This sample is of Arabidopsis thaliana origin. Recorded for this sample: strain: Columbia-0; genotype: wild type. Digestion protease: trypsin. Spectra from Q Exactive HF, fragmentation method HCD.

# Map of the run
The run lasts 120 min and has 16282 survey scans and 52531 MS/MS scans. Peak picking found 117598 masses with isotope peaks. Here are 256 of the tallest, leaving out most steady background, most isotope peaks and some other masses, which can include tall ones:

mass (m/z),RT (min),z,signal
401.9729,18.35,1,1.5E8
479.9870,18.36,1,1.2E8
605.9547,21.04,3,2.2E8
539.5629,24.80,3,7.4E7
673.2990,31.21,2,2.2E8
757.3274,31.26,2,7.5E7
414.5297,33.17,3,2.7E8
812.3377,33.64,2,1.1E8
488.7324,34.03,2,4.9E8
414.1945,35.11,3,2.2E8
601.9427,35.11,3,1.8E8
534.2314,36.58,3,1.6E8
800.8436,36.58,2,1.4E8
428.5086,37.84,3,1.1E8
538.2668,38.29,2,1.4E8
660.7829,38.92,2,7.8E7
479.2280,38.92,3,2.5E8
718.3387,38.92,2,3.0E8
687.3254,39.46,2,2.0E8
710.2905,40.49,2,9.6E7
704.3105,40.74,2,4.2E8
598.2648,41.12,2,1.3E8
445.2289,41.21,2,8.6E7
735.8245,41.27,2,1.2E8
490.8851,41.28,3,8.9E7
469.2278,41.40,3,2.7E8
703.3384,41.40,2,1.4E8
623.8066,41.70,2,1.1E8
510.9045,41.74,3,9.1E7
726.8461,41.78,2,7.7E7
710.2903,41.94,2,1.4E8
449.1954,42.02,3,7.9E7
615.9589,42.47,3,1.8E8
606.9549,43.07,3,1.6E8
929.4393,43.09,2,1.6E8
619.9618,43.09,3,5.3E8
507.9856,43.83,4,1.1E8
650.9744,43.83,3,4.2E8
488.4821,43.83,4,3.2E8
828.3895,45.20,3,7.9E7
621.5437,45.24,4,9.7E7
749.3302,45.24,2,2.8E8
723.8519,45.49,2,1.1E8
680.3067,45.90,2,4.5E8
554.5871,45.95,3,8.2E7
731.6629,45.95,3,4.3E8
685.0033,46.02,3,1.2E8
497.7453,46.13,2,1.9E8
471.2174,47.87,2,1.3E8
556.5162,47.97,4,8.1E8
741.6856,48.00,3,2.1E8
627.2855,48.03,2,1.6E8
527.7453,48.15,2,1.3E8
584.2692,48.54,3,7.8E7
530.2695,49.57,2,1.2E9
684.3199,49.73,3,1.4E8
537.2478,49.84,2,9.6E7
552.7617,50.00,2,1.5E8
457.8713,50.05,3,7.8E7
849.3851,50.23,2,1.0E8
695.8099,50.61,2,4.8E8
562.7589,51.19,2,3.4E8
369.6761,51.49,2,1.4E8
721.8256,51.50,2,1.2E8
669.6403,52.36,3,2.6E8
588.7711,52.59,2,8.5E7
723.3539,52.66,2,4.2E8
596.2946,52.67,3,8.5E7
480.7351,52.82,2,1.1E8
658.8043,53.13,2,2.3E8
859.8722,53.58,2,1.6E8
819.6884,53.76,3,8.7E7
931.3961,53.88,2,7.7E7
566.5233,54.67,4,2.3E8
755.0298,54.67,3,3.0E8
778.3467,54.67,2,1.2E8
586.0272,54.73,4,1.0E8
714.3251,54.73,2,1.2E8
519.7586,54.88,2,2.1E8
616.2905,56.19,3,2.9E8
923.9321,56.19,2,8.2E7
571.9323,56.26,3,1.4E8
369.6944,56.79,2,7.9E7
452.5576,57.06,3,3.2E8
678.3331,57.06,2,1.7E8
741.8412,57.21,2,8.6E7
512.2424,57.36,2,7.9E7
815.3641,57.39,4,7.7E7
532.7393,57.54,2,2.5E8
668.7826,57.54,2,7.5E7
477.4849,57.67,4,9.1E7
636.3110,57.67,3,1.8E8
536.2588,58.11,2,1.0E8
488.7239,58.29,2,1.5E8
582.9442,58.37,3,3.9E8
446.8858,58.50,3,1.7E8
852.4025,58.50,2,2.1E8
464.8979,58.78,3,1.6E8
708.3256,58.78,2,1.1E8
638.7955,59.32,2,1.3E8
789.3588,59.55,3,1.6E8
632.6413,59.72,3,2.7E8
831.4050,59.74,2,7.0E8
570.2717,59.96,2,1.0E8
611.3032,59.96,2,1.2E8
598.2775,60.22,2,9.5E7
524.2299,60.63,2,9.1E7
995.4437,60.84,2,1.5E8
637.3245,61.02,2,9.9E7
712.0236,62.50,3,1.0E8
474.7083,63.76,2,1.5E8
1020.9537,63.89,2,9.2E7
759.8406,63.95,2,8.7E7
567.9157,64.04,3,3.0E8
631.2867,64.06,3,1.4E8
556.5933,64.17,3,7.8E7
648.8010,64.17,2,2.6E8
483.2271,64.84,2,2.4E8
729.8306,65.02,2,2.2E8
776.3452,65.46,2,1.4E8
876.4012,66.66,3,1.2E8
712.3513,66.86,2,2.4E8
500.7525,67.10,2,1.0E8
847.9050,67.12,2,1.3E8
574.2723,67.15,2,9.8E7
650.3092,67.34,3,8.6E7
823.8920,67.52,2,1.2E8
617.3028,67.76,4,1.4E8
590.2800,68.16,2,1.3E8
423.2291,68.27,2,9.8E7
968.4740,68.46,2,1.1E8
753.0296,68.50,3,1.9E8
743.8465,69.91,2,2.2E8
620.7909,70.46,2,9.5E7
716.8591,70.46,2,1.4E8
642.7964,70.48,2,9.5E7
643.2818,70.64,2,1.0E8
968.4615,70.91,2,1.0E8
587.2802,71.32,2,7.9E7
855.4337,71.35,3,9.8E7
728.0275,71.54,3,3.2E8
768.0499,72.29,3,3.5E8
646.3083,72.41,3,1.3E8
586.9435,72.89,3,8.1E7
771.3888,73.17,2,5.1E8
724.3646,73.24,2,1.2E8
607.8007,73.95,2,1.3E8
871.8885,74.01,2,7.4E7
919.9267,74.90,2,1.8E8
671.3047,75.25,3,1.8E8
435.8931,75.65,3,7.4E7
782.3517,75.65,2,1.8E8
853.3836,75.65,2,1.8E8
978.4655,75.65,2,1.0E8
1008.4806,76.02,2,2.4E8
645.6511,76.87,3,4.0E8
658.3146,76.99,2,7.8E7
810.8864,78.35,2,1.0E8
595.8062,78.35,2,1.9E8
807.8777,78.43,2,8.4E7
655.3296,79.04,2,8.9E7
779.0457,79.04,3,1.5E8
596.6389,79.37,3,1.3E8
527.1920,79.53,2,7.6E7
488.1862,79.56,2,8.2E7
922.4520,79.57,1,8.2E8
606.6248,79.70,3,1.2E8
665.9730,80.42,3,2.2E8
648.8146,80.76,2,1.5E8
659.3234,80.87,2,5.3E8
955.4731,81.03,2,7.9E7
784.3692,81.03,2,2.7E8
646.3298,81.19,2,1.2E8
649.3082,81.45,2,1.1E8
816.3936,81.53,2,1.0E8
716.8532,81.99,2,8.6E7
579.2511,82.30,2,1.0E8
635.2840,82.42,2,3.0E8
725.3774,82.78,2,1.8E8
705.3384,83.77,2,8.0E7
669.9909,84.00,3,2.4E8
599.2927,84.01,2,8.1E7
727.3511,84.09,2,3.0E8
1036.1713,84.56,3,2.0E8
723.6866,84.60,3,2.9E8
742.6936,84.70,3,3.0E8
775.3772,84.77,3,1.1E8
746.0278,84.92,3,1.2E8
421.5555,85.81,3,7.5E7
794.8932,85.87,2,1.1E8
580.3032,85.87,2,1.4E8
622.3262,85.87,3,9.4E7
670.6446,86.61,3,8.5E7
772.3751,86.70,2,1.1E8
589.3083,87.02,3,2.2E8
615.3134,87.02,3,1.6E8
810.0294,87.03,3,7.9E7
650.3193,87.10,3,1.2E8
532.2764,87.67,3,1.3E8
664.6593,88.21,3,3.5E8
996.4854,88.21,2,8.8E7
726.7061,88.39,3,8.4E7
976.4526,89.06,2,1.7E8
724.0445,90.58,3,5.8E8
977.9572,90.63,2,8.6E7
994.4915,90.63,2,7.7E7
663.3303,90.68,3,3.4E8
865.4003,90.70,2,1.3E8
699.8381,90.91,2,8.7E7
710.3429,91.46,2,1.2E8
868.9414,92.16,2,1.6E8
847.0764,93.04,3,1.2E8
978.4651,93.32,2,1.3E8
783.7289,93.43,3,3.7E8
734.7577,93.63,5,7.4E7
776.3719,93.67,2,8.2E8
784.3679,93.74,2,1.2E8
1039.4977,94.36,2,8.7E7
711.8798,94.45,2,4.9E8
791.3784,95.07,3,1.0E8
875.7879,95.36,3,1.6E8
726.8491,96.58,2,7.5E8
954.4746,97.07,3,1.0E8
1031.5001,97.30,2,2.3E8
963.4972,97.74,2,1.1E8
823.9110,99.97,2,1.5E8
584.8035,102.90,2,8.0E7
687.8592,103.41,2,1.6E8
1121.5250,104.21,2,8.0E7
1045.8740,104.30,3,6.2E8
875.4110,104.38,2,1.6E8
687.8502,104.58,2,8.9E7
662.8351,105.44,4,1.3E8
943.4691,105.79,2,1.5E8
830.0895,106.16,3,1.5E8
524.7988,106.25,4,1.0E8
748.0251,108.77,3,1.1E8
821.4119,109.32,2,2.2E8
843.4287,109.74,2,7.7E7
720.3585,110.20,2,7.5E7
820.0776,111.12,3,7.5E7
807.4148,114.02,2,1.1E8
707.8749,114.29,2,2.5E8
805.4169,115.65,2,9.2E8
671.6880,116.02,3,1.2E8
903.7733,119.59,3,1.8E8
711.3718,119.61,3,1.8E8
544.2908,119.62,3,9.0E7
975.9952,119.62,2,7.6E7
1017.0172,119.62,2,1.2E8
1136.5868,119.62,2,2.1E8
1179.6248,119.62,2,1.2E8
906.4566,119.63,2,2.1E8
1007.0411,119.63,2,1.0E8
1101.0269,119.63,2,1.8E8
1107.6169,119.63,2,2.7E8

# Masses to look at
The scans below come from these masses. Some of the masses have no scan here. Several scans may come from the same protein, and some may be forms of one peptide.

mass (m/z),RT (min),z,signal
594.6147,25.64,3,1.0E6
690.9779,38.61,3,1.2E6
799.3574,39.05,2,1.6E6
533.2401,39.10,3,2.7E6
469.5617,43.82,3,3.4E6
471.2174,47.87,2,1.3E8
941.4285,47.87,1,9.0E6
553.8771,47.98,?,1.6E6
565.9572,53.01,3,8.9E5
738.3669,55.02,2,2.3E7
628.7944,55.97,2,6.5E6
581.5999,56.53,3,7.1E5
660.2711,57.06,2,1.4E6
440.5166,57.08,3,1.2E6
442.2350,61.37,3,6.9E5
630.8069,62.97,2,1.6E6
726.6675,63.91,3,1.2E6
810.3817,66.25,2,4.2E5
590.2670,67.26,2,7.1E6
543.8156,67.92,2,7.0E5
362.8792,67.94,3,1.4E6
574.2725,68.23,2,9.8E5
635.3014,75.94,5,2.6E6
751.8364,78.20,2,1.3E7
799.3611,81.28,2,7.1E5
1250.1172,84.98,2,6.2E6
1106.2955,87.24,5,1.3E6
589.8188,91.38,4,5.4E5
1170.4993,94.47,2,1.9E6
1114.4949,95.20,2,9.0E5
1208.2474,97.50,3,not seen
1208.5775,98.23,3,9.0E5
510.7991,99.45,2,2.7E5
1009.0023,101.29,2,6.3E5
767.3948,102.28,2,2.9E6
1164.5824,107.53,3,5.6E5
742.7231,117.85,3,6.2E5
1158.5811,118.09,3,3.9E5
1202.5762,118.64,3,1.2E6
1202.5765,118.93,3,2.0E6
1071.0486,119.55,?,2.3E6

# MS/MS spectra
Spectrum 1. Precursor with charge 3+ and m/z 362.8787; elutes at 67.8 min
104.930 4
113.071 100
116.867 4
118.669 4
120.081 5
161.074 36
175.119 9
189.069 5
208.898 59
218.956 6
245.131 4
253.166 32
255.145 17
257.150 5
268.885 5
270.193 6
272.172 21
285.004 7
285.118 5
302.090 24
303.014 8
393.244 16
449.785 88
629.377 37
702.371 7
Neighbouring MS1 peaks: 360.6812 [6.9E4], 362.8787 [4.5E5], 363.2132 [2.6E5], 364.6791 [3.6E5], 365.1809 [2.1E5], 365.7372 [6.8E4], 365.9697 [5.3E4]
Sequences that fit:
1. GMIRPFLPR - 0.99
Protein: Enoyl reductase (ER) domain-containing protein (C24_LOCUS17794, A0A5S9XRT7)
Peak assignments: {"175.119": "y1 +R", "272.172": "y2 +P", "629.377": "y5 +PFL", "393.244": "y6²⁺ +R", "449.785": "y7²⁺ +I", "189.069": "b2 +GM", "702.371": "b6", "255.145": "y2-NH3", "161.074": "a2", "245.131": "internal MI", "270.193": "internal IR", "120.081": "F immonium"}

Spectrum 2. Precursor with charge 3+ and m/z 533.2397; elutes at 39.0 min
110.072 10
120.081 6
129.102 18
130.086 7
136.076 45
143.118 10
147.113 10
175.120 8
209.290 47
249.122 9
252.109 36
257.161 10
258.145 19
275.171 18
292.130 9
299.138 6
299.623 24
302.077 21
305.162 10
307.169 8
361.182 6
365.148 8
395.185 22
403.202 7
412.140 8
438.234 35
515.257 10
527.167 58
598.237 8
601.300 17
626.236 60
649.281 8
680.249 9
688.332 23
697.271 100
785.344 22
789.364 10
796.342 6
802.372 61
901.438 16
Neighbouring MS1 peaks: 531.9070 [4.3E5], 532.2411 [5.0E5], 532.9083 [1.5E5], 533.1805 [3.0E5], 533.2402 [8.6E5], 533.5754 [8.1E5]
Sequences that fit:
1. NHC[Carbamidomethyl]DVAVNSYYQK - 0.99
Protein: Carbohydrate-binding X8 domain-containing protein (At1g26450, Q9FZD0) (or a close relative)
Peak assignments: {"147.113": "y1 +K", "275.171": "y2 +Q", "438.234": "y3 +Y", "601.300": "y4 +Y", "688.332": "y5 +S", "802.372": "y6 +N", "901.438": "y7 +V", "252.109": "b2 +NH", "412.140": "b3 +C[Carbamidomethyl]", "527.167": "b4 +D", "626.236": "b5 +V", "697.271": "b6 +A", "796.342": "b7 +V", "129.102": "y1-H2O", "130.086": "y1-NH3", "257.161": "y2-H2O", "258.145": "y2-NH3", "785.344": "y6-NH3", "680.249": "b6-NH3", "598.237": "a5", "292.130": "internal YQ", "365.148": "internal NSY", "110.072": "H immonium", "136.076": "Y immonium"}

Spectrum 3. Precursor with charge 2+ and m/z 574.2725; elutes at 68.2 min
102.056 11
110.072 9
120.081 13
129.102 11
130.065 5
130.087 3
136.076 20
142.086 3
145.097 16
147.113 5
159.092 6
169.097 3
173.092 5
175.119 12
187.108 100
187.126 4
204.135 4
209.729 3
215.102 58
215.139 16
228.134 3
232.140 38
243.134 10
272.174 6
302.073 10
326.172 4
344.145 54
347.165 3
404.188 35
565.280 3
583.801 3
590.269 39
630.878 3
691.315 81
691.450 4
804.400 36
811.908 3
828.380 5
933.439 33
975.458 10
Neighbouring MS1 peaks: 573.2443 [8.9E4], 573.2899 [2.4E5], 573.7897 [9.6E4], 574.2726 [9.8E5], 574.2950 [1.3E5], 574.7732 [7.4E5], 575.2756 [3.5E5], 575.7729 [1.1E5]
Sequences that fit:
1. DVEITWGDGR - 0.99
Protein: Xyloglucan endotransglucosylase/hydrolase protein 22 (XTH22, Q38857) (or a close relative)
Peak assignments: {"175.119": "y1 +R", "232.140": "y2 +G", "347.165": "y3 +D", "404.188": "y4 +G", "590.269": "y5 +W", "691.315": "y6 +T", "804.400": "y7 +I", "933.439": "y8 +E", "215.102": "b2 +DV", "344.145": "b3 +E", "187.108": "a2", "215.139": "internal IT", "243.134": "internal EI", "102.056": "E immonium", "159.092": "W immonium"}

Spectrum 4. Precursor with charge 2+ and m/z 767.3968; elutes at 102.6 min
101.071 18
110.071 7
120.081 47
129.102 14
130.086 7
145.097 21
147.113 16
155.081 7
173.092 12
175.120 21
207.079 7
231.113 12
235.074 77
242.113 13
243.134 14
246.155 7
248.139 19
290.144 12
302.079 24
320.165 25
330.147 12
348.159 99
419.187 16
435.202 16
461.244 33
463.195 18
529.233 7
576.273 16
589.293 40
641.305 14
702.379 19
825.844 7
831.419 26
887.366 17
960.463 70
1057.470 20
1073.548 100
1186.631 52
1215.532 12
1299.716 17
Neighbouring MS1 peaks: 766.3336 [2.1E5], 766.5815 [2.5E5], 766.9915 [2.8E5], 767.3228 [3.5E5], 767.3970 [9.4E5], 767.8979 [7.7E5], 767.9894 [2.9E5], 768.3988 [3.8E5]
Sequences that fit:
1. M[Oxidation]SLLLEELGIEDR - 0.99
Protein: Auxin transport protein BIG (BIG, Q9SRU2)
Peak assignments: {"175.120": "y1 +R", "290.144": "y2 +D", "419.187": "y3 +E", "589.293": "y5 +GI", "702.379": "y6 +L", "831.419": "y7 +E", "960.463": "y8 +E", "1073.548": "y9 +L", "1186.631": "y10 +L", "1299.716": "y11 +L", "235.074": "b2 +M[Oxidation]S", "348.159": "b3 +L", "461.244": "b4 +L", "330.147": "b3-H2O", "207.079": "a2", "320.165": "a3", "243.134": "internal LE"}

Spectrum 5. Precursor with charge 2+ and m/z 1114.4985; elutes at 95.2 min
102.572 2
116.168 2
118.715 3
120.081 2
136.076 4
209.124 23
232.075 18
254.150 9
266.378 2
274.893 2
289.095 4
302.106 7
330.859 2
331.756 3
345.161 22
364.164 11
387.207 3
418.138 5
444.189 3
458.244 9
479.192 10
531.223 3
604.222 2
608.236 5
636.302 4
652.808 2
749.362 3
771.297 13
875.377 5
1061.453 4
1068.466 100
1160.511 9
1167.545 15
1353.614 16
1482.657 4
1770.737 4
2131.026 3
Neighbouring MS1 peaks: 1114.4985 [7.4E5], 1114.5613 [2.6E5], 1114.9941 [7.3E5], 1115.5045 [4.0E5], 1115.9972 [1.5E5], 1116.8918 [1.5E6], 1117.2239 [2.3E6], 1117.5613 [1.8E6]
Sequences that fit:
1. AC[Carbamidomethyl]ILC[Carbamidomethyl]QEWVPSIYEDGC[Carbamidomethyl]K - 0.99
Protein: Auxin transport protein BIG (BIG, Q9SRU2)
Peak assignments: {"364.164": "y3 +GC[Carbamidomethyl]K", "479.192": "y4 +D", "608.236": "y5 +E", "771.297": "y6 +Y", "1068.466": "y9 +PSI", "1167.545": "y10 +V", "1353.614": "y11 +W", "1482.657": "y12 +E", "1770.737": "y14 +C[Carbamidomethyl]Q", "232.075": "b2 +AC[Carbamidomethyl]", "345.161": "b3 +I", "458.244": "b4 +L", "875.377": "b7 +C[Carbamidomethyl]QE", "1061.453": "b8 +W", "1160.511": "b9 +V", "289.095": "internal C[Carbamidomethyl]Q", "387.207": "internal C[Carbamidomethyl]IL", "418.138": "internal C[Carbamidomethyl]QE", "444.189": "internal QEW", "531.223": "internal LC[Carbamidomethyl]QE", "604.222": "internal C[Carbamidomethyl]QEW", "136.076": "Y immonium"}

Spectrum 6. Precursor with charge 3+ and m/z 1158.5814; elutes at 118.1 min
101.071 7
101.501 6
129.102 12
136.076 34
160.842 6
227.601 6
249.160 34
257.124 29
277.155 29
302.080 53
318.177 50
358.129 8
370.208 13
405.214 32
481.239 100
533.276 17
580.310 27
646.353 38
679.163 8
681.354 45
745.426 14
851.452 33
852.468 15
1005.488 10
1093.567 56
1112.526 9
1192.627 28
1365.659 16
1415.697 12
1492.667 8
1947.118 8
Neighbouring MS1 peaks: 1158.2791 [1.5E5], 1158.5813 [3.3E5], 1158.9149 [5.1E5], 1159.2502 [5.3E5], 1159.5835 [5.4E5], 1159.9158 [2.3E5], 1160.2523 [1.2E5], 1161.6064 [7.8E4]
Sequences that fit:
1. YLQQLVMESLGKEFDLDGNTVNQGLTVYGNK - 0.90
Protein: Glucose-6-phosphate isomerase 1, chloroplastic (PGI1, Q8H103)
Peak assignments: {"318.177": "y3 +GNK", "481.239": "y4 +Y", "580.310": "y5 +V", "681.354": "y6 +T", "851.452": "y8 +GL", "1093.567": "y10 +NQ", "1192.627": "y11 +V", "277.155": "b2 +YL", "405.214": "b3 +Q", "533.276": "b4 +Q", "646.353": "b5 +L", "745.426": "b6 +V", "1005.488": "b8 +ME", "129.102": "y1-H2O", "249.160": "a2", "257.124": "internal QQ", "370.208": "internal LQQ", "101.071": "Q immonium", "136.076": "Y immonium"}

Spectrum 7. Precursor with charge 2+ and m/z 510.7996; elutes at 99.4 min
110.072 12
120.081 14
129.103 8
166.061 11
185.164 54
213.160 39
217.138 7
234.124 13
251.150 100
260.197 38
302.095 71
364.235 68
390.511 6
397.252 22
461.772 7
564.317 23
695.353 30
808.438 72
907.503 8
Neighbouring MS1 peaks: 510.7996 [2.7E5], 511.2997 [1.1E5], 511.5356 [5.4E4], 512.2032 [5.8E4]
Sequences that fit:
1. IVLMFLER - 0.99
Protein: Auxin transport protein BIG (BIG, Q9SRU2)
Peak assignments: {"564.317": "y4", "695.353": "y5 +M", "808.438": "y6 +L", "907.503": "y7 +V", "213.160": "b2 +IV", "185.164": "a2", "120.081": "F immonium"}

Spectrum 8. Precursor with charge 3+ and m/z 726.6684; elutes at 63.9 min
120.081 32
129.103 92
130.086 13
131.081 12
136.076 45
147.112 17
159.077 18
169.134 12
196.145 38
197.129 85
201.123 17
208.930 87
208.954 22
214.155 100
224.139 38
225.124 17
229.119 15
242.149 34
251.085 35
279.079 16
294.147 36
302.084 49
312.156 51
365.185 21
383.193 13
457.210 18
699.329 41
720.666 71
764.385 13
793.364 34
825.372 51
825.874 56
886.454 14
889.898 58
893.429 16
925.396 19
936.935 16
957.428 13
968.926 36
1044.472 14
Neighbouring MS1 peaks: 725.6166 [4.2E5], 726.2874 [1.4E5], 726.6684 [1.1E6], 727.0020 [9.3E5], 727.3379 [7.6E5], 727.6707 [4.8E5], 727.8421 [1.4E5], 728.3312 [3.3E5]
Sequences that fit:
1. QLSAEGNYTEKELEEYM[Oxidation]K - 0.90
Protein: DNAJ heat shock N-terminal domain-containing protein (At1g21080, F4HWD5)
Peak assignments: {"147.112": "y1 +K", "294.147": "y2 +M[Oxidation]", "457.210": "y3 +Y", "957.428": "y7", "825.372": "y13²⁺", "889.898": "y14²⁺ +E", "925.396": "y15²⁺ +A", "968.926": "y16²⁺ +S", "242.149": "b2 +QL", "129.103": "y1-H2O", "130.086": "y1-NH3", "764.385": "y6-CH4SO", "893.429": "y7-CH4SO", "224.139": "b2-H2O", "225.124": "b2-NH3", "312.156": "b3-NH3", "383.193": "b4-NH3", "214.155": "a2", "720.666": "p-H2O³⁺", "131.081": "internal SA-CO", "159.077": "internal SA", "201.123": "internal LS", "136.076": "Y immonium", "825.874": "y13²⁺ M+1"}

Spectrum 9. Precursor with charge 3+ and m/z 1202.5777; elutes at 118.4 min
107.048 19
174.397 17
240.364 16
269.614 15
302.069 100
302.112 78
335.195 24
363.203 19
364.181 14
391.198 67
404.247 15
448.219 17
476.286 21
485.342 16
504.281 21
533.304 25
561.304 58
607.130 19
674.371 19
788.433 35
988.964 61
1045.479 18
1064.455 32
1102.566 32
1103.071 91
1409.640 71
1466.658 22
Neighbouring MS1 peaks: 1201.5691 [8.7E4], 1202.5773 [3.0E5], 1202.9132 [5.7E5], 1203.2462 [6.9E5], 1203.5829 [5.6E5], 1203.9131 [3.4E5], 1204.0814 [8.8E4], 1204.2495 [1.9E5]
Sequences that fit:
1. VAIGYGINPSDENSVIPEMIHTVC[Carbamidomethyl]PDFSLDTSK - 0.60
2. none of these - 0.40
Protein: Transposase-like protein (Q9LUU2), if the peptide is right
Peak assignments: {"335.195": "y3 +TSK", "988.964": "y17²⁺", "1409.640": "y25²⁺", "1466.658": "y26²⁺ +N", "504.281": "b5", "561.304": "b6 +G", "788.433": "b8 +IN", "476.286": "a5", "391.198": "internal IGYG", "448.219": "internal YGIN"}

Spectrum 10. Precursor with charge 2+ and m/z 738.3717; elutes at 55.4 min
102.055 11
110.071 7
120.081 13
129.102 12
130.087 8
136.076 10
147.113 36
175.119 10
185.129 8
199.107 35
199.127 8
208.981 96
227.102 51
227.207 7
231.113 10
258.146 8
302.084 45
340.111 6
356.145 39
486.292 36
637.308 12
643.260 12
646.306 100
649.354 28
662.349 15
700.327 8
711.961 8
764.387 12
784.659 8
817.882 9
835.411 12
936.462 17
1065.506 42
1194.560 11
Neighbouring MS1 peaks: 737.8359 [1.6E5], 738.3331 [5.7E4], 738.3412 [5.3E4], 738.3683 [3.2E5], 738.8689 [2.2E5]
Sequences that fit:
1. LAPEETADYPIEK - 0.90
Protein: Cytosolic sulfotransferase 12 (SOT12, P52839)
Peak assignments: {"147.113": "y1 +K", "486.292": "y4 +PIE", "649.354": "y5 +Y", "764.387": "y6 +D", "835.411": "y7 +A", "936.462": "y8 +T", "1065.506": "y9 +E", "1194.560": "y10 +E", "646.306": "y11²⁺ +P", "185.129": "b2 +LA", "129.102": "y1-H2O", "130.087": "y1-NH3", "258.146": "y2-H2O", "637.308": "y11-H2O²⁺", "199.107": "internal PE-CO", "227.102": "internal PE", "356.145": "internal PEE", "643.260": "internal PEETAD", "102.055": "E immonium", "136.076": "Y immonium"}

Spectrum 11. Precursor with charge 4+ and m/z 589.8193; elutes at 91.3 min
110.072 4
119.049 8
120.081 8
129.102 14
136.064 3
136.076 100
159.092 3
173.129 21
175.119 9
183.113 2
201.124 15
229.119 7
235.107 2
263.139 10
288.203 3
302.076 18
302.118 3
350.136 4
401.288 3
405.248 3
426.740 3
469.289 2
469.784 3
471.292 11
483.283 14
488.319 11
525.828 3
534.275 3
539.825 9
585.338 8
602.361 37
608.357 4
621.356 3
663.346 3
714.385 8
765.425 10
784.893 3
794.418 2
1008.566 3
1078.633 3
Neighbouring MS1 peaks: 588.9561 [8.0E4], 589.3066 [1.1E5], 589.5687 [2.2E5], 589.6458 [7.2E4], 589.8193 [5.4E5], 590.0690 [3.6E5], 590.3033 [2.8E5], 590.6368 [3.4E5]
Sequences that fit:
1. KLYPHVNIIYADYYNSLLR at M+1 - 0.99
Protein: GDSL esterase/lipase At1g28600 (At1g28600, Q94F40)
Peak assignments: {"175.119": "y1 +R", "288.203": "y2 +L", "401.288": "y3 +L", "488.319": "y4 +S", "602.361": "y5 +N", "765.425": "y6 +Y", "405.248": "b3 +KLY", "426.740": "b7²⁺", "483.283": "b8²⁺ +I", "1078.633": "b9 +I", "539.825": "b9²⁺", "621.356": "b10²⁺ +Y", "714.385": "b12²⁺ +AD", "471.292": "y4-NH3", "585.338": "y5-NH3", "173.129": "internal SL-CO", "183.113": "internal SL-H2O", "201.124": "internal SL", "235.107": "internal YA", "350.136": "internal YAD", "110.072": "H immonium", "136.076": "Y immonium"}

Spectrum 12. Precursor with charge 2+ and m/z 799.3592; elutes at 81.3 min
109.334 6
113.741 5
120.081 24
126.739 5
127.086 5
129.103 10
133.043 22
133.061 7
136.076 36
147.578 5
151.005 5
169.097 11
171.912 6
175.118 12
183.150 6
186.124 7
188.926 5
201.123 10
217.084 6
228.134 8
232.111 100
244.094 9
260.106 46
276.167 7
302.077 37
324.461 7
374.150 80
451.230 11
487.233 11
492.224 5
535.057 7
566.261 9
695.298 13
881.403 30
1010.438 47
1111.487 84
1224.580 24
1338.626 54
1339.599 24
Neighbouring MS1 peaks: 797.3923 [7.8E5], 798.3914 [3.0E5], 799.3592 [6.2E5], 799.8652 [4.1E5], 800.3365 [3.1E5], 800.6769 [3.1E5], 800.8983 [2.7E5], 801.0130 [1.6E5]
Sequences that fit:
1. C[Carbamidomethyl]VNLTESVEDFER - 0.99
Protein: hypothetical protein (AT9943_LOCUS17829, A0A7G2F923)
Peak assignments: {"175.118": "y1 +R", "451.230": "y3 +FE", "566.261": "y4 +D", "695.298": "y5 +E", "881.403": "y7 +SV", "1010.438": "y8 +E", "1111.487": "y9 +T", "1224.580": "y10 +L", "1338.626": "y11 +N", "260.106": "b2 +C[Carbamidomethyl]V", "374.150": "b3 +N", "487.233": "b4 +L", "133.043": "a1", "232.111": "a2", "217.084": "internal ES", "228.134": "internal NL", "120.081": "F immonium"}

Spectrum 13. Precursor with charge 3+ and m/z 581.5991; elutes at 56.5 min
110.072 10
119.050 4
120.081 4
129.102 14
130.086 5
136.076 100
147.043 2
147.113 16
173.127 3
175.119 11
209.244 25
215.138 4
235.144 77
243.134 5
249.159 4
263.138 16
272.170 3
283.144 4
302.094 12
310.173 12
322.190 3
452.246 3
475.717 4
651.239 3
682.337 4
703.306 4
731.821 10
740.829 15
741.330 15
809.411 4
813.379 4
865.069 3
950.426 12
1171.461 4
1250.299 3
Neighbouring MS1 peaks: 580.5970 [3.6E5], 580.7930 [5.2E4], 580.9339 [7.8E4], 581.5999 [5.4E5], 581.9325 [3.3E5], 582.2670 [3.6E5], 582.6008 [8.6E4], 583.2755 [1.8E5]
Sequences that fit:
1. YVGWDGVHM[Oxidation]TEAAYK - 0.45
2. YVGW[Oxidation]DGVHMTEAAYK - 0.40
Protein: GDSL esterase/lipase At1g28600 (At1g28600, Q94F40)
Peak assignments for the leading candidate: {"147.113": "y1 +K", "310.173": "y2 +Y", "452.246": "y4 +AA", "682.337": "y6 +TE", "740.829": "y13²⁺", "263.138": "b2 +YV", "129.102": "y1-H2O", "130.086": "y1-NH3", "703.306": "y12-H2O²⁺", "731.821": "y13-H2O²⁺", "235.144": "a2", "110.072": "H immonium", "136.076": "Y immonium", "741.330": "y13²⁺ M+1"}

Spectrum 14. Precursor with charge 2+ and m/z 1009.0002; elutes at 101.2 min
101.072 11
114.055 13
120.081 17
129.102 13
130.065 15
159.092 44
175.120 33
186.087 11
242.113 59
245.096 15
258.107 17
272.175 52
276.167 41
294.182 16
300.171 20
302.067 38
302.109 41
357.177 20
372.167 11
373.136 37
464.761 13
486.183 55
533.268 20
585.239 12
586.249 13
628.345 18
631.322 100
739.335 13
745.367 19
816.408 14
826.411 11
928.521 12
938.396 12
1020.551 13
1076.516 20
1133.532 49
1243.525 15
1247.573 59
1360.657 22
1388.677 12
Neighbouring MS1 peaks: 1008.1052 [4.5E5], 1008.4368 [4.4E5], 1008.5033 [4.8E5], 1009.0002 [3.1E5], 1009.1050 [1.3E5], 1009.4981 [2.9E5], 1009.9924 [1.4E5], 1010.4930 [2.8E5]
Sequences that fit:
1. WIADGILNGPYANPPFDR at M+1 - 0.99
Protein: GDSL esterase/lipase At1g28600 (At1g28600, Q94F40)
Peak assignments: {"175.120": "y1 +R", "631.322": "y5", "745.367": "y6 +N", "816.408": "y7 +A", "1076.516": "y9 +PY", "1133.532": "y10 +G", "1247.573": "y11 +N", "1360.657": "y12 +L", "300.171": "b2 +WI", "272.175": "a2", "186.087": "internal AN", "357.177": "internal IADG", "120.081": "F immonium", "159.092": "W immonium"}

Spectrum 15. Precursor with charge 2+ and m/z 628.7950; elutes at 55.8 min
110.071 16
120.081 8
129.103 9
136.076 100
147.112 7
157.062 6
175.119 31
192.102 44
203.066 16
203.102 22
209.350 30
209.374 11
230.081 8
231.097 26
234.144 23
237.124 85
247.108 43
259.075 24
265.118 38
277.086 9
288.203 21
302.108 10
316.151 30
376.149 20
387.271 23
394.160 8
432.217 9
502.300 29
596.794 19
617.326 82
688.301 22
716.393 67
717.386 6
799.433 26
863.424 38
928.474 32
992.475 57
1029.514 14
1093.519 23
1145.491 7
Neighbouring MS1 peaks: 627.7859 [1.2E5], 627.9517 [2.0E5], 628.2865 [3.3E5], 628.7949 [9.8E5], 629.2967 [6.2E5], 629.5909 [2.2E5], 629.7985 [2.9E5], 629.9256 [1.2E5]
Sequences that fit:
1. YTEM[Oxidation]VDDVIR - 0.99
Protein: Vacuolar-sorting protein BRO1 (BRO1, F4HXZ1)
Peak assignments: {"175.119": "y1 +R", "288.203": "y2 +I", "387.271": "y3 +V", "502.300": "y4 +D", "617.326": "y5 +D", "716.393": "y6 +V", "863.424": "y7 +M[Oxidation]", "432.217": "y7²⁺", "992.475": "y8 +E", "1093.519": "y9 +T", "265.118": "b2 +YT", "394.160": "b3 +E", "799.433": "y7-CH4SO", "928.474": "y8-CH4SO", "1029.514": "y9-CH4SO", "247.108": "b2-H2O", "376.149": "b3-H2O", "237.124": "a2", "596.794": "p-CH4SO²⁺", "203.102": "internal TE-CO", "231.097": "internal TE", "259.075": "internal EM[Oxidation]-H2O", "277.086": "internal EM[Oxidation]", "136.076": "Y immonium"}

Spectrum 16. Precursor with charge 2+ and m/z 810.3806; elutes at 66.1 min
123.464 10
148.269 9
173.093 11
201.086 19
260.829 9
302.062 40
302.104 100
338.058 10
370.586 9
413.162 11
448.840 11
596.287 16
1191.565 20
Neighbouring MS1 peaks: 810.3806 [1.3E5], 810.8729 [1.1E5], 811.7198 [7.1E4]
Sequences that fit:
1. AEIDPNTSPDEYLR - 0.60
2. none of these - 0.40
Protein: Sulfate transporter 1.2 (SULTR1;2, Q9MAX3), if the peptide is right
Peak assignments: {"1191.565": "y10", "596.287": "y10²⁺", "201.086": "b2 +AE", "173.093": "a2"}

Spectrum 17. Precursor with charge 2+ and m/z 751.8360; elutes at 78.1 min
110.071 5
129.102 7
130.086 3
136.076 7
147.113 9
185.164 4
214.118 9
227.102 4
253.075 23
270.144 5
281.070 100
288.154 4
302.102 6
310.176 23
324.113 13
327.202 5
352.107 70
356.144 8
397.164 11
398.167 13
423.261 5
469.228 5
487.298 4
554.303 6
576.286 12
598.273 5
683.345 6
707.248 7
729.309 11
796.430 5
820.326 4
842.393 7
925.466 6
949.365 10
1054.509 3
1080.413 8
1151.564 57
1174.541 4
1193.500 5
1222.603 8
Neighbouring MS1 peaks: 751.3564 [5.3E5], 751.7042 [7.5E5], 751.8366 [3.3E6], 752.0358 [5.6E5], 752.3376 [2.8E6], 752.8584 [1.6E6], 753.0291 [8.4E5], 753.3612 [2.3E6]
Sequences that fit:
1. C[Pyro-carbamidomethyl]HAPEEIEMIYK - 0.75
2. none of these - 0.25
Protein: Glucose-6-phosphate isomerase 1, chloroplastic (PGI1, Q8H103), if the peptide is right
Peak assignments: {"147.113": "y1 +K", "310.176": "y2 +Y", "423.261": "y3 +I", "554.303": "y4 +M", "683.345": "y5 +E", "796.430": "y6 +I", "925.466": "y7 +E", "1054.509": "y8 +E", "1151.564": "y9 +P", "576.286": "y9²⁺", "1222.603": "y10 +A", "281.070": "b2 +C[Pyro-carbamidomethyl]H", "352.107": "b3 +A", "707.248": "b6 +PEE", "820.326": "b7 +I", "949.365": "b8 +E", "1080.413": "b9 +M", "1193.500": "b10 +I", "129.102": "y1-H2O", "130.086": "y1-NH3", "253.075": "a2", "324.113": "a3", "227.102": "internal PE", "356.144": "internal PEE", "469.228": "internal PEEI", "598.273": "internal PEEIE", "729.309": "internal PEEIEM", "110.071": "H immonium", "136.076": "Y immonium"}

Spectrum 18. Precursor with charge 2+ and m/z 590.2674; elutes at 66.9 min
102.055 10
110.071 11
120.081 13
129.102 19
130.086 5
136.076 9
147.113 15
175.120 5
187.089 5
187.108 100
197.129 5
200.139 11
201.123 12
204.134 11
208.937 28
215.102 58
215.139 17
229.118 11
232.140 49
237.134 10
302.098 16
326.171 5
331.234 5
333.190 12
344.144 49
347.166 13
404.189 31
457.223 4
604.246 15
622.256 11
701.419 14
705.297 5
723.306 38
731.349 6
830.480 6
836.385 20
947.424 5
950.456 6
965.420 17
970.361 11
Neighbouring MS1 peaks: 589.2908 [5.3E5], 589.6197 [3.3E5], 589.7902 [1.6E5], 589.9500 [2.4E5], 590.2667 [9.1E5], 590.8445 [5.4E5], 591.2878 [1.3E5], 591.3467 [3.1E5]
Compared with scan 3, the neutral mass is about 31.99 Da heavier. Shared peaks include that scan's b2, b3, y1, y2, y3 and y4. Shifted by that mass: scan 3's y5 to 622.256, y6 to 723.306, y7 to 836.385, y8 to 965.420.
Sequences that fit:
1. DVEITW[Dioxidation]GDGR - 0.90
Protein: Xyloglucan endotransglucosylase/hydrolase protein 22 (XTH22, Q38857) (or a close relative)
Peak assignments: {"175.120": "y1 +R", "232.140": "y2 +G", "347.166": "y3 +D", "404.189": "y4 +G", "622.256": "y5 +W[Dioxidation]", "723.306": "y6 +T", "836.385": "y7 +I", "965.420": "y8 +E", "215.102": "b2 +DV", "344.144": "b3 +E", "457.223": "b4 +I", "604.246": "y5-H2O", "705.297": "y6-H2O", "947.424": "y8-H2O", "187.108": "a2", "197.129": "internal IT-H2O", "201.123": "internal VE-CO", "215.139": "internal IT", "229.118": "internal VE", "102.055": "E immonium"}

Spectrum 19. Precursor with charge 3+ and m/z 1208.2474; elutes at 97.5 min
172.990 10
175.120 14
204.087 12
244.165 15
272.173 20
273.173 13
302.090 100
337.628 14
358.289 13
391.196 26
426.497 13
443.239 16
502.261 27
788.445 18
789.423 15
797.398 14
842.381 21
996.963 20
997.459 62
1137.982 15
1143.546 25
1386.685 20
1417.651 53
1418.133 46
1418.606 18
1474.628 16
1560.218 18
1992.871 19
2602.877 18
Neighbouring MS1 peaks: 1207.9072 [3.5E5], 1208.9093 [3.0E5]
Sequences that fit:
1. VAIGYGIN[Deamidated]PSDENSVIPEM[Oxidation]IHTVC[Carbamidomethyl]PDFSLDTSK - 0.30
2. VAIGYGINPSDEN[Deamidated]SVIPEM[Oxidation]IHTVC[Carbamidomethyl]PDFSLDTSK - 0.20
3. PVFSVNFSPNGYHLASGGEDNQC[Carbamidomethyl]RIWDLRMR - 0.10
4. none of these - 0.40
Protein: Transposase-like protein (Q9LUU2), if the peptide is right
Peak assignments for the leading candidate: {"797.398": "y7", "1992.871": "y17", "996.963": "y17²⁺", "1417.651": "y25²⁺", "1560.218": "y28²⁺ +GIN[Deamidated]", "789.423": "b8", "391.196": "internal IGYG"}

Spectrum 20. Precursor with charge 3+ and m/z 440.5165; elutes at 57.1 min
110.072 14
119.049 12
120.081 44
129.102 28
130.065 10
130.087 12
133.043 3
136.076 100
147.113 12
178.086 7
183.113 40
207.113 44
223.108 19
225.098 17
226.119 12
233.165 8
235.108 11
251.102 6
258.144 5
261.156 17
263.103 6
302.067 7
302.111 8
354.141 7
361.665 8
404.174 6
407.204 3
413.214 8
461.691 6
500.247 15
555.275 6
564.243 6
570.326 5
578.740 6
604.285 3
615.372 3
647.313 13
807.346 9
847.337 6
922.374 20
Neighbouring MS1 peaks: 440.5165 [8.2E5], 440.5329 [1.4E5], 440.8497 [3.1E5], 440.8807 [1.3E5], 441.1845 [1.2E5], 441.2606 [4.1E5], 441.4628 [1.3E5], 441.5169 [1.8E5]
Sequences that fit:
1. YSFDC[Carbamidomethyl]FSHEK - 0.99
Protein: Aldehyde dehydrogenase family 3 member F1 (ALDH3F1, Q70E96)
Peak assignments: {"147.113": "y1 +K", "413.214": "y3 +HE", "207.113": "y3²⁺", "500.247": "y4 +S", "647.313": "y5 +F", "807.346": "y6 +C[Carbamidomethyl]", "404.174": "y6²⁺", "922.374": "y7 +D", "461.691": "y7²⁺", "578.740": "y9²⁺ +SF", "251.102": "b2 +YS", "129.102": "y1-H2O", "130.087": "y1-NH3", "258.144": "y2-H2O", "223.108": "a2", "225.098": "internal SH", "235.108": "internal SF", "263.103": "internal FD", "354.141": "internal SHE", "110.072": "H immonium", "120.081": "F immonium", "133.043": "C(cam) immonium", "136.076": "Y immonium"}

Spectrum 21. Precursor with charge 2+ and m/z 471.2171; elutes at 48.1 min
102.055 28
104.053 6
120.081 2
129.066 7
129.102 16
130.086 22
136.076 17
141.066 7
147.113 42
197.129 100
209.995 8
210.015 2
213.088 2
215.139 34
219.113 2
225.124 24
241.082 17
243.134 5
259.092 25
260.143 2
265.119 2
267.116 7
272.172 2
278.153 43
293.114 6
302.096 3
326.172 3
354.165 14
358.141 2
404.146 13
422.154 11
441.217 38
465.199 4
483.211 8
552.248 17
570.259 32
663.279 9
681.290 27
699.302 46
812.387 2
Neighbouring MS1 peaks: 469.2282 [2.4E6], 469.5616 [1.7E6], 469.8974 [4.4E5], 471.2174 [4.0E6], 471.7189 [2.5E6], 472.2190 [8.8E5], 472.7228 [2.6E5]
Sequences that fit:
1. ELEEYMK - 0.99
Protein: DNAJ heat shock N-terminal domain-containing protein (At1g21080, F4HWD5)
Peak assignments: {"147.113": "y1 +K", "278.153": "y2 +M", "441.217": "y3 +Y", "570.259": "y4 +E", "699.302": "y5 +E", "812.387": "y6 +L", "243.134": "b2 +EL", "129.102": "y1-H2O", "130.086": "y1-NH3", "260.143": "y2-H2O", "552.248": "y4-H2O", "681.290": "y5-H2O", "225.124": "b2-H2O", "354.165": "b3-H2O", "483.211": "b4-H2O", "102.055": "a1", "215.139": "a2", "241.082": "internal EE-H2O", "259.092": "internal EE", "265.119": "internal EY-CO", "293.114": "internal EY", "404.146": "internal EEY-H2O", "422.154": "internal EEY", "104.053": "M immonium", "136.076": "Y immonium"}

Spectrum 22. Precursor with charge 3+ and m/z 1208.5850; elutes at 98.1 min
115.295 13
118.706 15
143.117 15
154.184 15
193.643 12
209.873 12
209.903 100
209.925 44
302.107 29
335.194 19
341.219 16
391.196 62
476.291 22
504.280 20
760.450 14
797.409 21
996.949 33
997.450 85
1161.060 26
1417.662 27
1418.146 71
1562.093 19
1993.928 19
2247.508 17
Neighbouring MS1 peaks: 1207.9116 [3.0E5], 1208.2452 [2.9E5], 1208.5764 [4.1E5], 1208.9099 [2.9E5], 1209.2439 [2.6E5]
Sequences that fit:
1. VAIGYGINPSDEN[Deamidated]SVIPEM[Oxidation]IHTVC[Carbamidomethyl]PDFSLDTSK at M+1 - 0.25
2. VAIGYGINPSDENSVIPEM[Oxidation]IHTVC[Carbamidomethyl]PDFSLDTSK at M+2 - 0.25
3. none of these - 0.50
Protein: Transposase-like protein (Q9LUU2), if the peptide is right
Peak assignments for the leading candidate: {"335.194": "y3 +TSK", "797.409": "y7", "996.949": "y17²⁺", "1418.146": "y25²⁺", "341.219": "b4", "504.280": "b5 +Y", "143.117": "a2", "476.291": "a5", "391.196": "internal IGYG", "997.450": "y17²⁺ M+1"}

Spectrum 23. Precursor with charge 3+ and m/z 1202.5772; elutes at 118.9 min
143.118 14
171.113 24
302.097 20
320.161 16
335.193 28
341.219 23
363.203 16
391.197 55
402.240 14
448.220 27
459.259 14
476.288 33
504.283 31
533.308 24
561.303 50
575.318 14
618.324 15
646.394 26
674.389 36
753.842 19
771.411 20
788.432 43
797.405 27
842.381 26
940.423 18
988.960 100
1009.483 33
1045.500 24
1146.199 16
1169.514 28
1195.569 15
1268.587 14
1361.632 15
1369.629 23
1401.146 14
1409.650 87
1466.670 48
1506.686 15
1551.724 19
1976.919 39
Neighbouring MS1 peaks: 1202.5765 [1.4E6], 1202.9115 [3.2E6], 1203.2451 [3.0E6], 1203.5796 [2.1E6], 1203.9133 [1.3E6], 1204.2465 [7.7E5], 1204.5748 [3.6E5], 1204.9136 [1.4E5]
Sequences that fit:
1. VAIGYGINPSDENSVIPEMIHTVC[Carbamidomethyl]PDFSLDTSK - 0.99
Protein: Transposase-like protein (Q9LUU2)
Peak assignments: {"335.193": "y3 +TSK", "797.405": "y7", "1009.483": "y9 +PD", "1169.514": "y10 +C[Carbamidomethyl]", "1268.587": "y11 +V", "1369.629": "y12 +T", "1506.686": "y13 +H", "753.842": "y13²⁺", "940.423": "y16²⁺ +EMI", "1976.919": "y17 +P", "988.960": "y17²⁺", "1045.500": "y18²⁺ +I", "1195.569": "y21²⁺ +NSV", "1409.650": "y25²⁺", "1466.670": "y26²⁺ +N", "1551.724": "y28²⁺ +GI", "171.113": "b2 +VA", "341.219": "b4 +IG", "504.283": "b5 +Y", "561.303": "b6 +G", "674.389": "b7 +I", "788.432": "b8 +N", "1401.146": "y25-NH3²⁺", "771.411": "b8-NH3", "143.118": "a2", "476.288": "a5", "533.308": "a6", "646.394": "a7", "391.197": "internal IGYG", "448.220": "internal YGIN"}

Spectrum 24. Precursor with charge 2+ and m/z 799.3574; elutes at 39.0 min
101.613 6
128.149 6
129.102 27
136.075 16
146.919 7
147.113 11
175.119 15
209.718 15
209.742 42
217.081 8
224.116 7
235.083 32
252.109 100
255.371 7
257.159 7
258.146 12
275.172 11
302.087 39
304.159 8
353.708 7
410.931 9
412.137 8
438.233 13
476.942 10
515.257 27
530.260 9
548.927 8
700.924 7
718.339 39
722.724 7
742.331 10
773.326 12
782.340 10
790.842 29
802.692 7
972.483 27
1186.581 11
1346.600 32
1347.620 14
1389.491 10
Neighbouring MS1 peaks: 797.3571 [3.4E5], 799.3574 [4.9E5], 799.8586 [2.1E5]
Same neutral mass as scan 2, at another charge and at about the same time. Recurring here: scan 2's b2, b3, y1, y2 and y3.
Sequences that fit:
1. NHC[Carbamidomethyl]DVAVNSYYQK - 0.99
Protein: Carbohydrate-binding X8 domain-containing protein (At1g26450, Q9FZD0) (or a close relative)
Peak assignments: {"147.113": "y1 +K", "275.172": "y2 +Q", "438.233": "y3 +Y", "972.483": "y8", "1186.581": "y10 +DV", "1346.600": "y11 +C[Carbamidomethyl]", "742.331": "y12²⁺ +H", "252.109": "b2 +NH", "412.137": "b3 +C[Carbamidomethyl]", "129.102": "y1-H2O", "257.159": "y2-H2O", "258.146": "y2-NH3", "235.083": "b2-NH3", "224.116": "a2", "790.842": "p-NH3²⁺", "136.075": "Y immonium"}

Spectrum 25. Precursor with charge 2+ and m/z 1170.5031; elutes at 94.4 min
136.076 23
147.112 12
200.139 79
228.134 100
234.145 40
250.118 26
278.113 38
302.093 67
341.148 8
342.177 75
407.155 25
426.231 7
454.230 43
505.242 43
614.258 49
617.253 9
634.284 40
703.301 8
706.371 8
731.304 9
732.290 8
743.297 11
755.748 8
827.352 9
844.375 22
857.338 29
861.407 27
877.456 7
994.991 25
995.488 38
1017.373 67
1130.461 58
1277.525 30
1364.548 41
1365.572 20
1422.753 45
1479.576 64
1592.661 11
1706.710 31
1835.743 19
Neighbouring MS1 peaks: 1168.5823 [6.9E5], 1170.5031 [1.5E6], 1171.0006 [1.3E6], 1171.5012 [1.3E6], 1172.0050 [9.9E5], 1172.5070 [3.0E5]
Sequences that fit:
1. NINYENLDSFLC[Carbamidomethyl]NEC[Carbamidomethyl]GYSK - 0.99
Protein: Auxin transport protein BIG (BIG, Q9SRU2)
Peak assignments: {"147.112": "y1 +K", "234.145": "y2 +S", "454.230": "y4 +GY", "614.258": "y5 +C[Carbamidomethyl]", "743.297": "y6 +E", "857.338": "y7 +N", "1017.373": "y8 +C[Carbamidomethyl]", "1130.461": "y9 +L", "1277.525": "y10 +F", "1364.548": "y11 +S", "1479.576": "y12 +D", "1592.661": "y13 +L", "1706.710": "y14 +N", "1835.743": "y15 +E", "228.134": "b2 +NI", "342.177": "b3 +N", "505.242": "b4 +Y", "634.284": "b5 +E", "861.407": "b7 +NL", "617.253": "b5-NH3", "731.304": "b6-NH3", "844.375": "b7-NH3", "200.139": "a2", "250.118": "internal NY-CO", "278.113": "internal NY", "407.155": "internal NYE", "136.076": "Y immonium"}

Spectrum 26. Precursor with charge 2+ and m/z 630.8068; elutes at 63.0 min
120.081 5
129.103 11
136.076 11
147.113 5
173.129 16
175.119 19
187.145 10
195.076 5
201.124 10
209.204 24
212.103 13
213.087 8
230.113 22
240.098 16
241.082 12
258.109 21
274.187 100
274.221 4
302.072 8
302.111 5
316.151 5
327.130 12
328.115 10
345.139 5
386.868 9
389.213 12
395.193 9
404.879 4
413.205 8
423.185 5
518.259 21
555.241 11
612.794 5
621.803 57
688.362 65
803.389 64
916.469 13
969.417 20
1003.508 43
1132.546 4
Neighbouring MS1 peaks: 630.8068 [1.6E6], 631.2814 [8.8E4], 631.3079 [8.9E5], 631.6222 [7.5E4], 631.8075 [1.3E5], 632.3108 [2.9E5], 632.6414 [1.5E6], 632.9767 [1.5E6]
Sequences that fit:
1. QESLDGLEDVR - 0.99
Protein: Transcription factor bHLH140 (BHLH140, Q9M041)
Peak assignments: {"175.119": "y1 +R", "274.187": "y2 +V", "389.213": "y3 +D", "518.259": "y4 +E", "688.362": "y6 +GL", "803.389": "y7 +D", "916.469": "y8 +L", "1003.508": "y9 +S", "1132.546": "y10 +E", "258.109": "b2 +QE", "345.139": "b3 +S", "240.098": "b2-H2O", "241.082": "b2-NH3", "327.130": "b3-H2O", "328.115": "b3-NH3", "555.241": "b5-H2O", "969.417": "b9-H2O", "230.113": "a2", "621.803": "p-H2O²⁺", "173.129": "internal SL-CO", "201.124": "internal SL", "316.151": "internal SLD"}

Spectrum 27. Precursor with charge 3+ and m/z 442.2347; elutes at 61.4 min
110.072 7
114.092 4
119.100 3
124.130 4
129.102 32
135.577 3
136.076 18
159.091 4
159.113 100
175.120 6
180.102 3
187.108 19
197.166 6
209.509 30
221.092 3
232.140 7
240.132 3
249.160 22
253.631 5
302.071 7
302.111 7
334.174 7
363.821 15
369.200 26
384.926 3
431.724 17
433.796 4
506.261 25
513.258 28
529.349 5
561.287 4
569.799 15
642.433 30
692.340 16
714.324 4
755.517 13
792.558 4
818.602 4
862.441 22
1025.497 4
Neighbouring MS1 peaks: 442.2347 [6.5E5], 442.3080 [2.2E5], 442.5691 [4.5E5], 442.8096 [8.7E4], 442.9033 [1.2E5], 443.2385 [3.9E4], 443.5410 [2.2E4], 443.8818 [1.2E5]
Sequences that fit:
1. SVIYGLWHHGR - 0.99
Protein: Auxin transport protein BIG (BIG, Q9SRU2)
Peak assignments: {"175.120": "y1 +R", "232.140": "y2 +G", "369.200": "y3 +H", "506.261": "y4 +H", "253.631": "y4²⁺", "692.340": "y5 +W", "862.441": "y7 +GL", "431.724": "y7²⁺", "1025.497": "y8 +Y", "513.258": "y8²⁺", "569.799": "y9²⁺ +I", "187.108": "b2 +SV", "561.287": "y9-NH3²⁺", "159.113": "a2", "221.092": "internal YG", "334.174": "internal IYG", "110.072": "H immonium", "136.076": "Y immonium", "159.091": "W immonium"}

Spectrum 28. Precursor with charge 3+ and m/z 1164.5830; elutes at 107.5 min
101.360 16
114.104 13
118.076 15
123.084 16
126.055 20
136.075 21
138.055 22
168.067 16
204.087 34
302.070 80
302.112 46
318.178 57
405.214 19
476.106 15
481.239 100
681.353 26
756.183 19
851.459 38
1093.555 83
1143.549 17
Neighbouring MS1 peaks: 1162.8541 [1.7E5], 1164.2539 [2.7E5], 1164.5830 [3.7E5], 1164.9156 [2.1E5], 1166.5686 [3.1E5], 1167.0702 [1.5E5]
Sequences that fit:
1. YLQQLVM[Oxidation]ESLGKEFDLDGNTVNQGLTVYGNK at M+2 - 0.55
2. none of these - 0.45
Protein: Glucose-6-phosphate isomerase 1, chloroplastic (PGI1, Q8H103), if the peptide is right
Peak assignments: {"318.178": "y3 +GNK", "481.239": "y4 +Y", "681.353": "y6 +TV", "851.459": "y8 +GL", "1093.555": "y10 +NQ", "405.214": "b3 +YLQ", "136.075": "Y immonium"}

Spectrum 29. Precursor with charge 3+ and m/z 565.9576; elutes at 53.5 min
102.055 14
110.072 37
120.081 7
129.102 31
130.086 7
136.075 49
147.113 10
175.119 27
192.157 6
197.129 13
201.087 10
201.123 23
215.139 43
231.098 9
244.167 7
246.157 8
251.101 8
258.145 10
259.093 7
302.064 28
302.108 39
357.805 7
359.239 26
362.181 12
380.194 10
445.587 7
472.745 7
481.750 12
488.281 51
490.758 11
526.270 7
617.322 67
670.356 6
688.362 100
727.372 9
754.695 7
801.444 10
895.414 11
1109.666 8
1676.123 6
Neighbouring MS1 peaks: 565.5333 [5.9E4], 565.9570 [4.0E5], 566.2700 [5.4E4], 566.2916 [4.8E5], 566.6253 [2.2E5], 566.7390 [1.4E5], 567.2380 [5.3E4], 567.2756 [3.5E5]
Sequences that fit:
1. ELHEKEEIAEEIAR - 0.99
Protein: Vacuolar-sorting protein BRO1 (BRO1, F4HXZ1)
Peak assignments: {"175.119": "y1 +R", "246.157": "y2 +A", "359.239": "y3 +I", "488.281": "y4 +E", "617.322": "y5 +E", "688.362": "y6 +A", "801.444": "y7 +I", "727.372": "y12²⁺", "380.194": "b3 +ELH", "895.414": "b7", "670.356": "y6-H2O", "362.181": "b3-H2O", "102.055": "a1", "215.139": "a2", "201.087": "internal AE", "231.098": "internal EE-CO", "258.145": "internal EK", "259.093": "internal EE", "110.072": "H immonium"}

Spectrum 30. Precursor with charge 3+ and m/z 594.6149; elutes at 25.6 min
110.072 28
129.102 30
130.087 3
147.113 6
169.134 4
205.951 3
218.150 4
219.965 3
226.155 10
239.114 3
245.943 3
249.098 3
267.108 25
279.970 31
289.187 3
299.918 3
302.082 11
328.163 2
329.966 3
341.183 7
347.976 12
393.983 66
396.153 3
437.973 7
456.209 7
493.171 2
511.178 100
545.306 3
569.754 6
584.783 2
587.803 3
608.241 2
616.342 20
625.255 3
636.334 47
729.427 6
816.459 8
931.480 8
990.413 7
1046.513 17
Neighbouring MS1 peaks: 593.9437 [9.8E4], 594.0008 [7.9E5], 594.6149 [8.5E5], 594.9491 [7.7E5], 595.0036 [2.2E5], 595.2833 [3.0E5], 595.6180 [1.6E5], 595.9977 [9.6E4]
Sequences that fit:
1. HEEDPKDDSIAQQAAK - 0.99
Protein: Auxin transport protein BIG (BIG, Q9SRU2)
Peak assignments: {"147.113": "y1 +K", "218.150": "y2 +A", "289.187": "y3 +A", "545.306": "y5 +QQ", "616.342": "y6 +A", "729.427": "y7 +I", "816.459": "y8 +S", "931.480": "y9 +D", "1046.513": "y10 +D", "587.803": "y11²⁺ +K", "636.334": "y12²⁺ +P", "267.108": "b2 +HE", "396.153": "b3 +E", "511.178": "b4 +D", "129.102": "y1-H2O", "130.087": "y1-NH3", "249.098": "b2-H2O", "493.171": "b4-H2O", "239.114": "a2", "226.155": "internal PK", "328.163": "internal AQQ", "341.183": "internal DPK", "456.209": "internal DPKD", "110.072": "H immonium"}

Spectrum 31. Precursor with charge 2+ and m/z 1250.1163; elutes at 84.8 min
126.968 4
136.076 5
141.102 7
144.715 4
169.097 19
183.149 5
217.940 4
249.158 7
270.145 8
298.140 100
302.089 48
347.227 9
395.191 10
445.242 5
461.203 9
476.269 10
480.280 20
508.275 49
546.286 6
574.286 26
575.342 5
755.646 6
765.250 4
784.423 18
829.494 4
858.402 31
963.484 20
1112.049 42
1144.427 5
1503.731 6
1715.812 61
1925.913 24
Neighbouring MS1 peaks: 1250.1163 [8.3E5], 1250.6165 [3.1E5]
Sequences that fit:
1. YLPAEPIPDTNDQQDNLVESIK - 0.90
Protein: Protein RBL (RBL, Q5E915)
Peak assignments: {"347.227": "y3 +SIK", "476.269": "y4 +E", "575.342": "y5 +V", "1503.731": "y13", "1715.812": "y15 +PD", "858.402": "y15²⁺", "1925.913": "y17 +PI", "963.484": "y17²⁺", "1112.049": "y20²⁺ +PAE", "445.242": "b4", "574.286": "b5 +E", "784.423": "b7 +PI", "249.158": "a2", "141.102": "internal PA-CO", "169.097": "internal PA", "298.140": "internal PAE", "395.191": "internal PAEP", "508.275": "internal PAEPI", "136.076": "Y immonium"}

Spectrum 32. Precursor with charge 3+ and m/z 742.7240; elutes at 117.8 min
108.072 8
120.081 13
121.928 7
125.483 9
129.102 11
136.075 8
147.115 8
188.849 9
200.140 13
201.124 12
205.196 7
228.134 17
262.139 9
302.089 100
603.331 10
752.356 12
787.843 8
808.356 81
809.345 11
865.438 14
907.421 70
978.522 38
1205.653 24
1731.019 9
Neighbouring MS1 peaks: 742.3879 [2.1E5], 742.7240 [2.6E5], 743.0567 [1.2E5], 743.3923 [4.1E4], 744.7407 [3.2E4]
Sequences that fit:
1. LDTGHIDILLNIVGC[Carbamidomethyl]SIEDK at M+1 - 0.90
Protein: Auxin transport protein BIG (BIG, Q9SRU2)
Peak assignments: {"147.115": "y1 +K", "262.139": "y2 +D", "808.356": "y7", "907.421": "y8 +V", "752.356": "b7", "865.438": "b8 +I", "978.522": "b9 +L", "1205.653": "b11 +LN", "603.331": "b11²⁺", "129.102": "y1-H2O", "201.124": "a2", "200.140": "internal LN-CO", "228.134": "internal LN"}

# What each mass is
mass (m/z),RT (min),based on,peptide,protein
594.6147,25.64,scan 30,HEEDPKDDSIAQQAAK,BIG
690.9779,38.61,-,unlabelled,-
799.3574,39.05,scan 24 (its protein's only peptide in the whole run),NHC[Carbamidomethyl]DVAVNSYYQK,At1g26450 (or a close relative) (rests on one peptide)
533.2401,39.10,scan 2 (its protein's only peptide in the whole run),NHC[Carbamidomethyl]DVAVNSYYQK,At1g26450 (or a close relative) (rests on one peptide)
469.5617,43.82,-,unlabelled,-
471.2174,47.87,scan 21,ELEEYMK,DNAJ heat shock N-terminal domain-containing protein (F4HWD5)
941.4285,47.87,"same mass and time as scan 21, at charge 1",ELEEYMK,DNAJ heat shock N-terminal domain-containing protein (F4HWD5)
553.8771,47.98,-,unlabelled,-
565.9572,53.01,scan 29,ELHEKEEIAEEIAR,BRO1
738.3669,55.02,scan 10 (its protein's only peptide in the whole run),LAPEETADYPIEK,SOT12 (rests on one peptide)
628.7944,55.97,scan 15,YTEM[Oxidation]VDDVIR,BRO1
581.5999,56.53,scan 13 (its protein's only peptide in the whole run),YVGWDGVHM[Oxidation]TEAAYK (site uncertain),At1g28600 (rests on one peptide)
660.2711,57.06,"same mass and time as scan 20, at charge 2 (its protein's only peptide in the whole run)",YSFDC[Carbamidomethyl]FSHEK,ALDH3F1 (rests on one peptide)
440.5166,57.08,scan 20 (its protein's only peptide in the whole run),YSFDC[Carbamidomethyl]FSHEK,ALDH3F1 (rests on one peptide)
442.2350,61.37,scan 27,SVIYGLWHHGR,BIG
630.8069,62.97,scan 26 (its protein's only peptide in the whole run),QESLDGLEDVR,BHLH140 (rests on one peptide)
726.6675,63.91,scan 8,QLSAEGNYTEKELEEYM[Oxidation]K,DNAJ heat shock N-terminal domain-containing protein (F4HWD5)
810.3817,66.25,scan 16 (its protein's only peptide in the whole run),AEIDPNTSPDEYLR (uncertain),"SULTR1;2, if the peptide is right (rests on one peptide)"
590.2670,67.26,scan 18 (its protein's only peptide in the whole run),DVEITW[Dioxidation]GDGR,XTH22 (or a close relative) (rests on one peptide)
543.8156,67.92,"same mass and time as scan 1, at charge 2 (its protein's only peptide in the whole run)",GMIRPFLPR,Enoyl reductase (ER) domain-containing protein (A0A5S9XRT7) (rests on one peptide)
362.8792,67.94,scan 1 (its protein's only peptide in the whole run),GMIRPFLPR,Enoyl reductase (ER) domain-containing protein (A0A5S9XRT7) (rests on one peptide)
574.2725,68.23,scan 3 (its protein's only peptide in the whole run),DVEITWGDGR,XTH22 (or a close relative) (rests on one peptide)
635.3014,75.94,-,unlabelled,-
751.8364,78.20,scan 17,C[Pyro-carbamidomethyl]HAPEEIEMIYK (uncertain),"PGI1, if the peptide is right"
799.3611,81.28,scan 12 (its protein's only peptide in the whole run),C[Carbamidomethyl]VNLTESVEDFER,hypothetical protein (A0A7G2F923) (rests on one peptide)
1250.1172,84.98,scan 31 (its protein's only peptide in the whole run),YLPAEPIPDTNDQQDNLVESIK,RBL (rests on one peptide)
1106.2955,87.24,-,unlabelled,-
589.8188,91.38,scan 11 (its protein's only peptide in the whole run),KLYPHVNIIYADYYNSLLR at M+1,At1g28600 (rests on one peptide)
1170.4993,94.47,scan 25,NINYENLDSFLC[Carbamidomethyl]NEC[Carbamidomethyl]GYSK,BIG
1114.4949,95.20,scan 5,AC[Carbamidomethyl]ILC[Carbamidomethyl]QEWVPSIYEDGC[Carbamidomethyl]K,BIG
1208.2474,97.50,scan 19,VAIGYGIN[Deamidated]PSDENSVIPEM[Oxidation]IHTVC[Carbamidomethyl]PDFSLDTSK (only a guess),"Transposase-like protein (Q9LUU2), if the peptide is right"
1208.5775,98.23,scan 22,VAIGYGINPSDEN[Deamidated]SVIPEM[Oxidation]IHTVC[Carbamidomethyl]PDFSLDTSK at M+1 (only a guess),"Transposase-like protein (Q9LUU2), if the peptide is right"
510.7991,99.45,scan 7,IVLMFLER,BIG
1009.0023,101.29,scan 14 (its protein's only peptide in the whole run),WIADGILNGPYANPPFDR at M+1,At1g28600 (rests on one peptide)
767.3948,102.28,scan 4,M[Oxidation]SLLLEELGIEDR,BIG
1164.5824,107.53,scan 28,YLQQLVM[Oxidation]ESLGKEFDLDGNTVNQGLTVYGNK at M+2 (uncertain),"PGI1, if the peptide is right"
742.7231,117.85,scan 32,LDTGHIDILLNIVGC[Carbamidomethyl]SIEDK at M+1,BIG
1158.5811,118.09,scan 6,YLQQLVMESLGKEFDLDGNTVNQGLTVYGNK,PGI1
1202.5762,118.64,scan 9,VAIGYGINPSDENSVIPEMIHTVC[Carbamidomethyl]PDFSLDTSK (uncertain),"Transposase-like protein (Q9LUU2), if the peptide is right"
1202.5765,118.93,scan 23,VAIGYGINPSDENSVIPEMIHTVC[Carbamidomethyl]PDFSLDTSK,Transposase-like protein (Q9LUU2)
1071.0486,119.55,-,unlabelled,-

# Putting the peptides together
- Scans 4, 5, 7, 25, 27, 30 and 32: 7 peptides of Auxin transport protein BIG (BIG, Q9SRU2). These scans cover residues 570-587, 589-608, 1704-1716, 3222-3232, 3493-3511, 4422-4429 and 4488-4503 of its 5098 residues.
- Scans 8 and 21: 2 peptides of DNAJ heat shock N-terminal domain-containing protein (At1g21080, F4HWD5). These scans cover residues 239-256 of its 400 residues.
- Scans 11, 13 and 14: 3 peptides of GDSL esterase/lipase At1g28600 (At1g28600, Q94F40). These scans cover residues 271-289 and 336-368 of its 393 residues.
- Scans 15 and 29: 2 peptides of Vacuolar-sorting protein BRO1 (BRO1, F4HXZ1). These scans cover residues 269-282 and 381-390 of its 846 residues.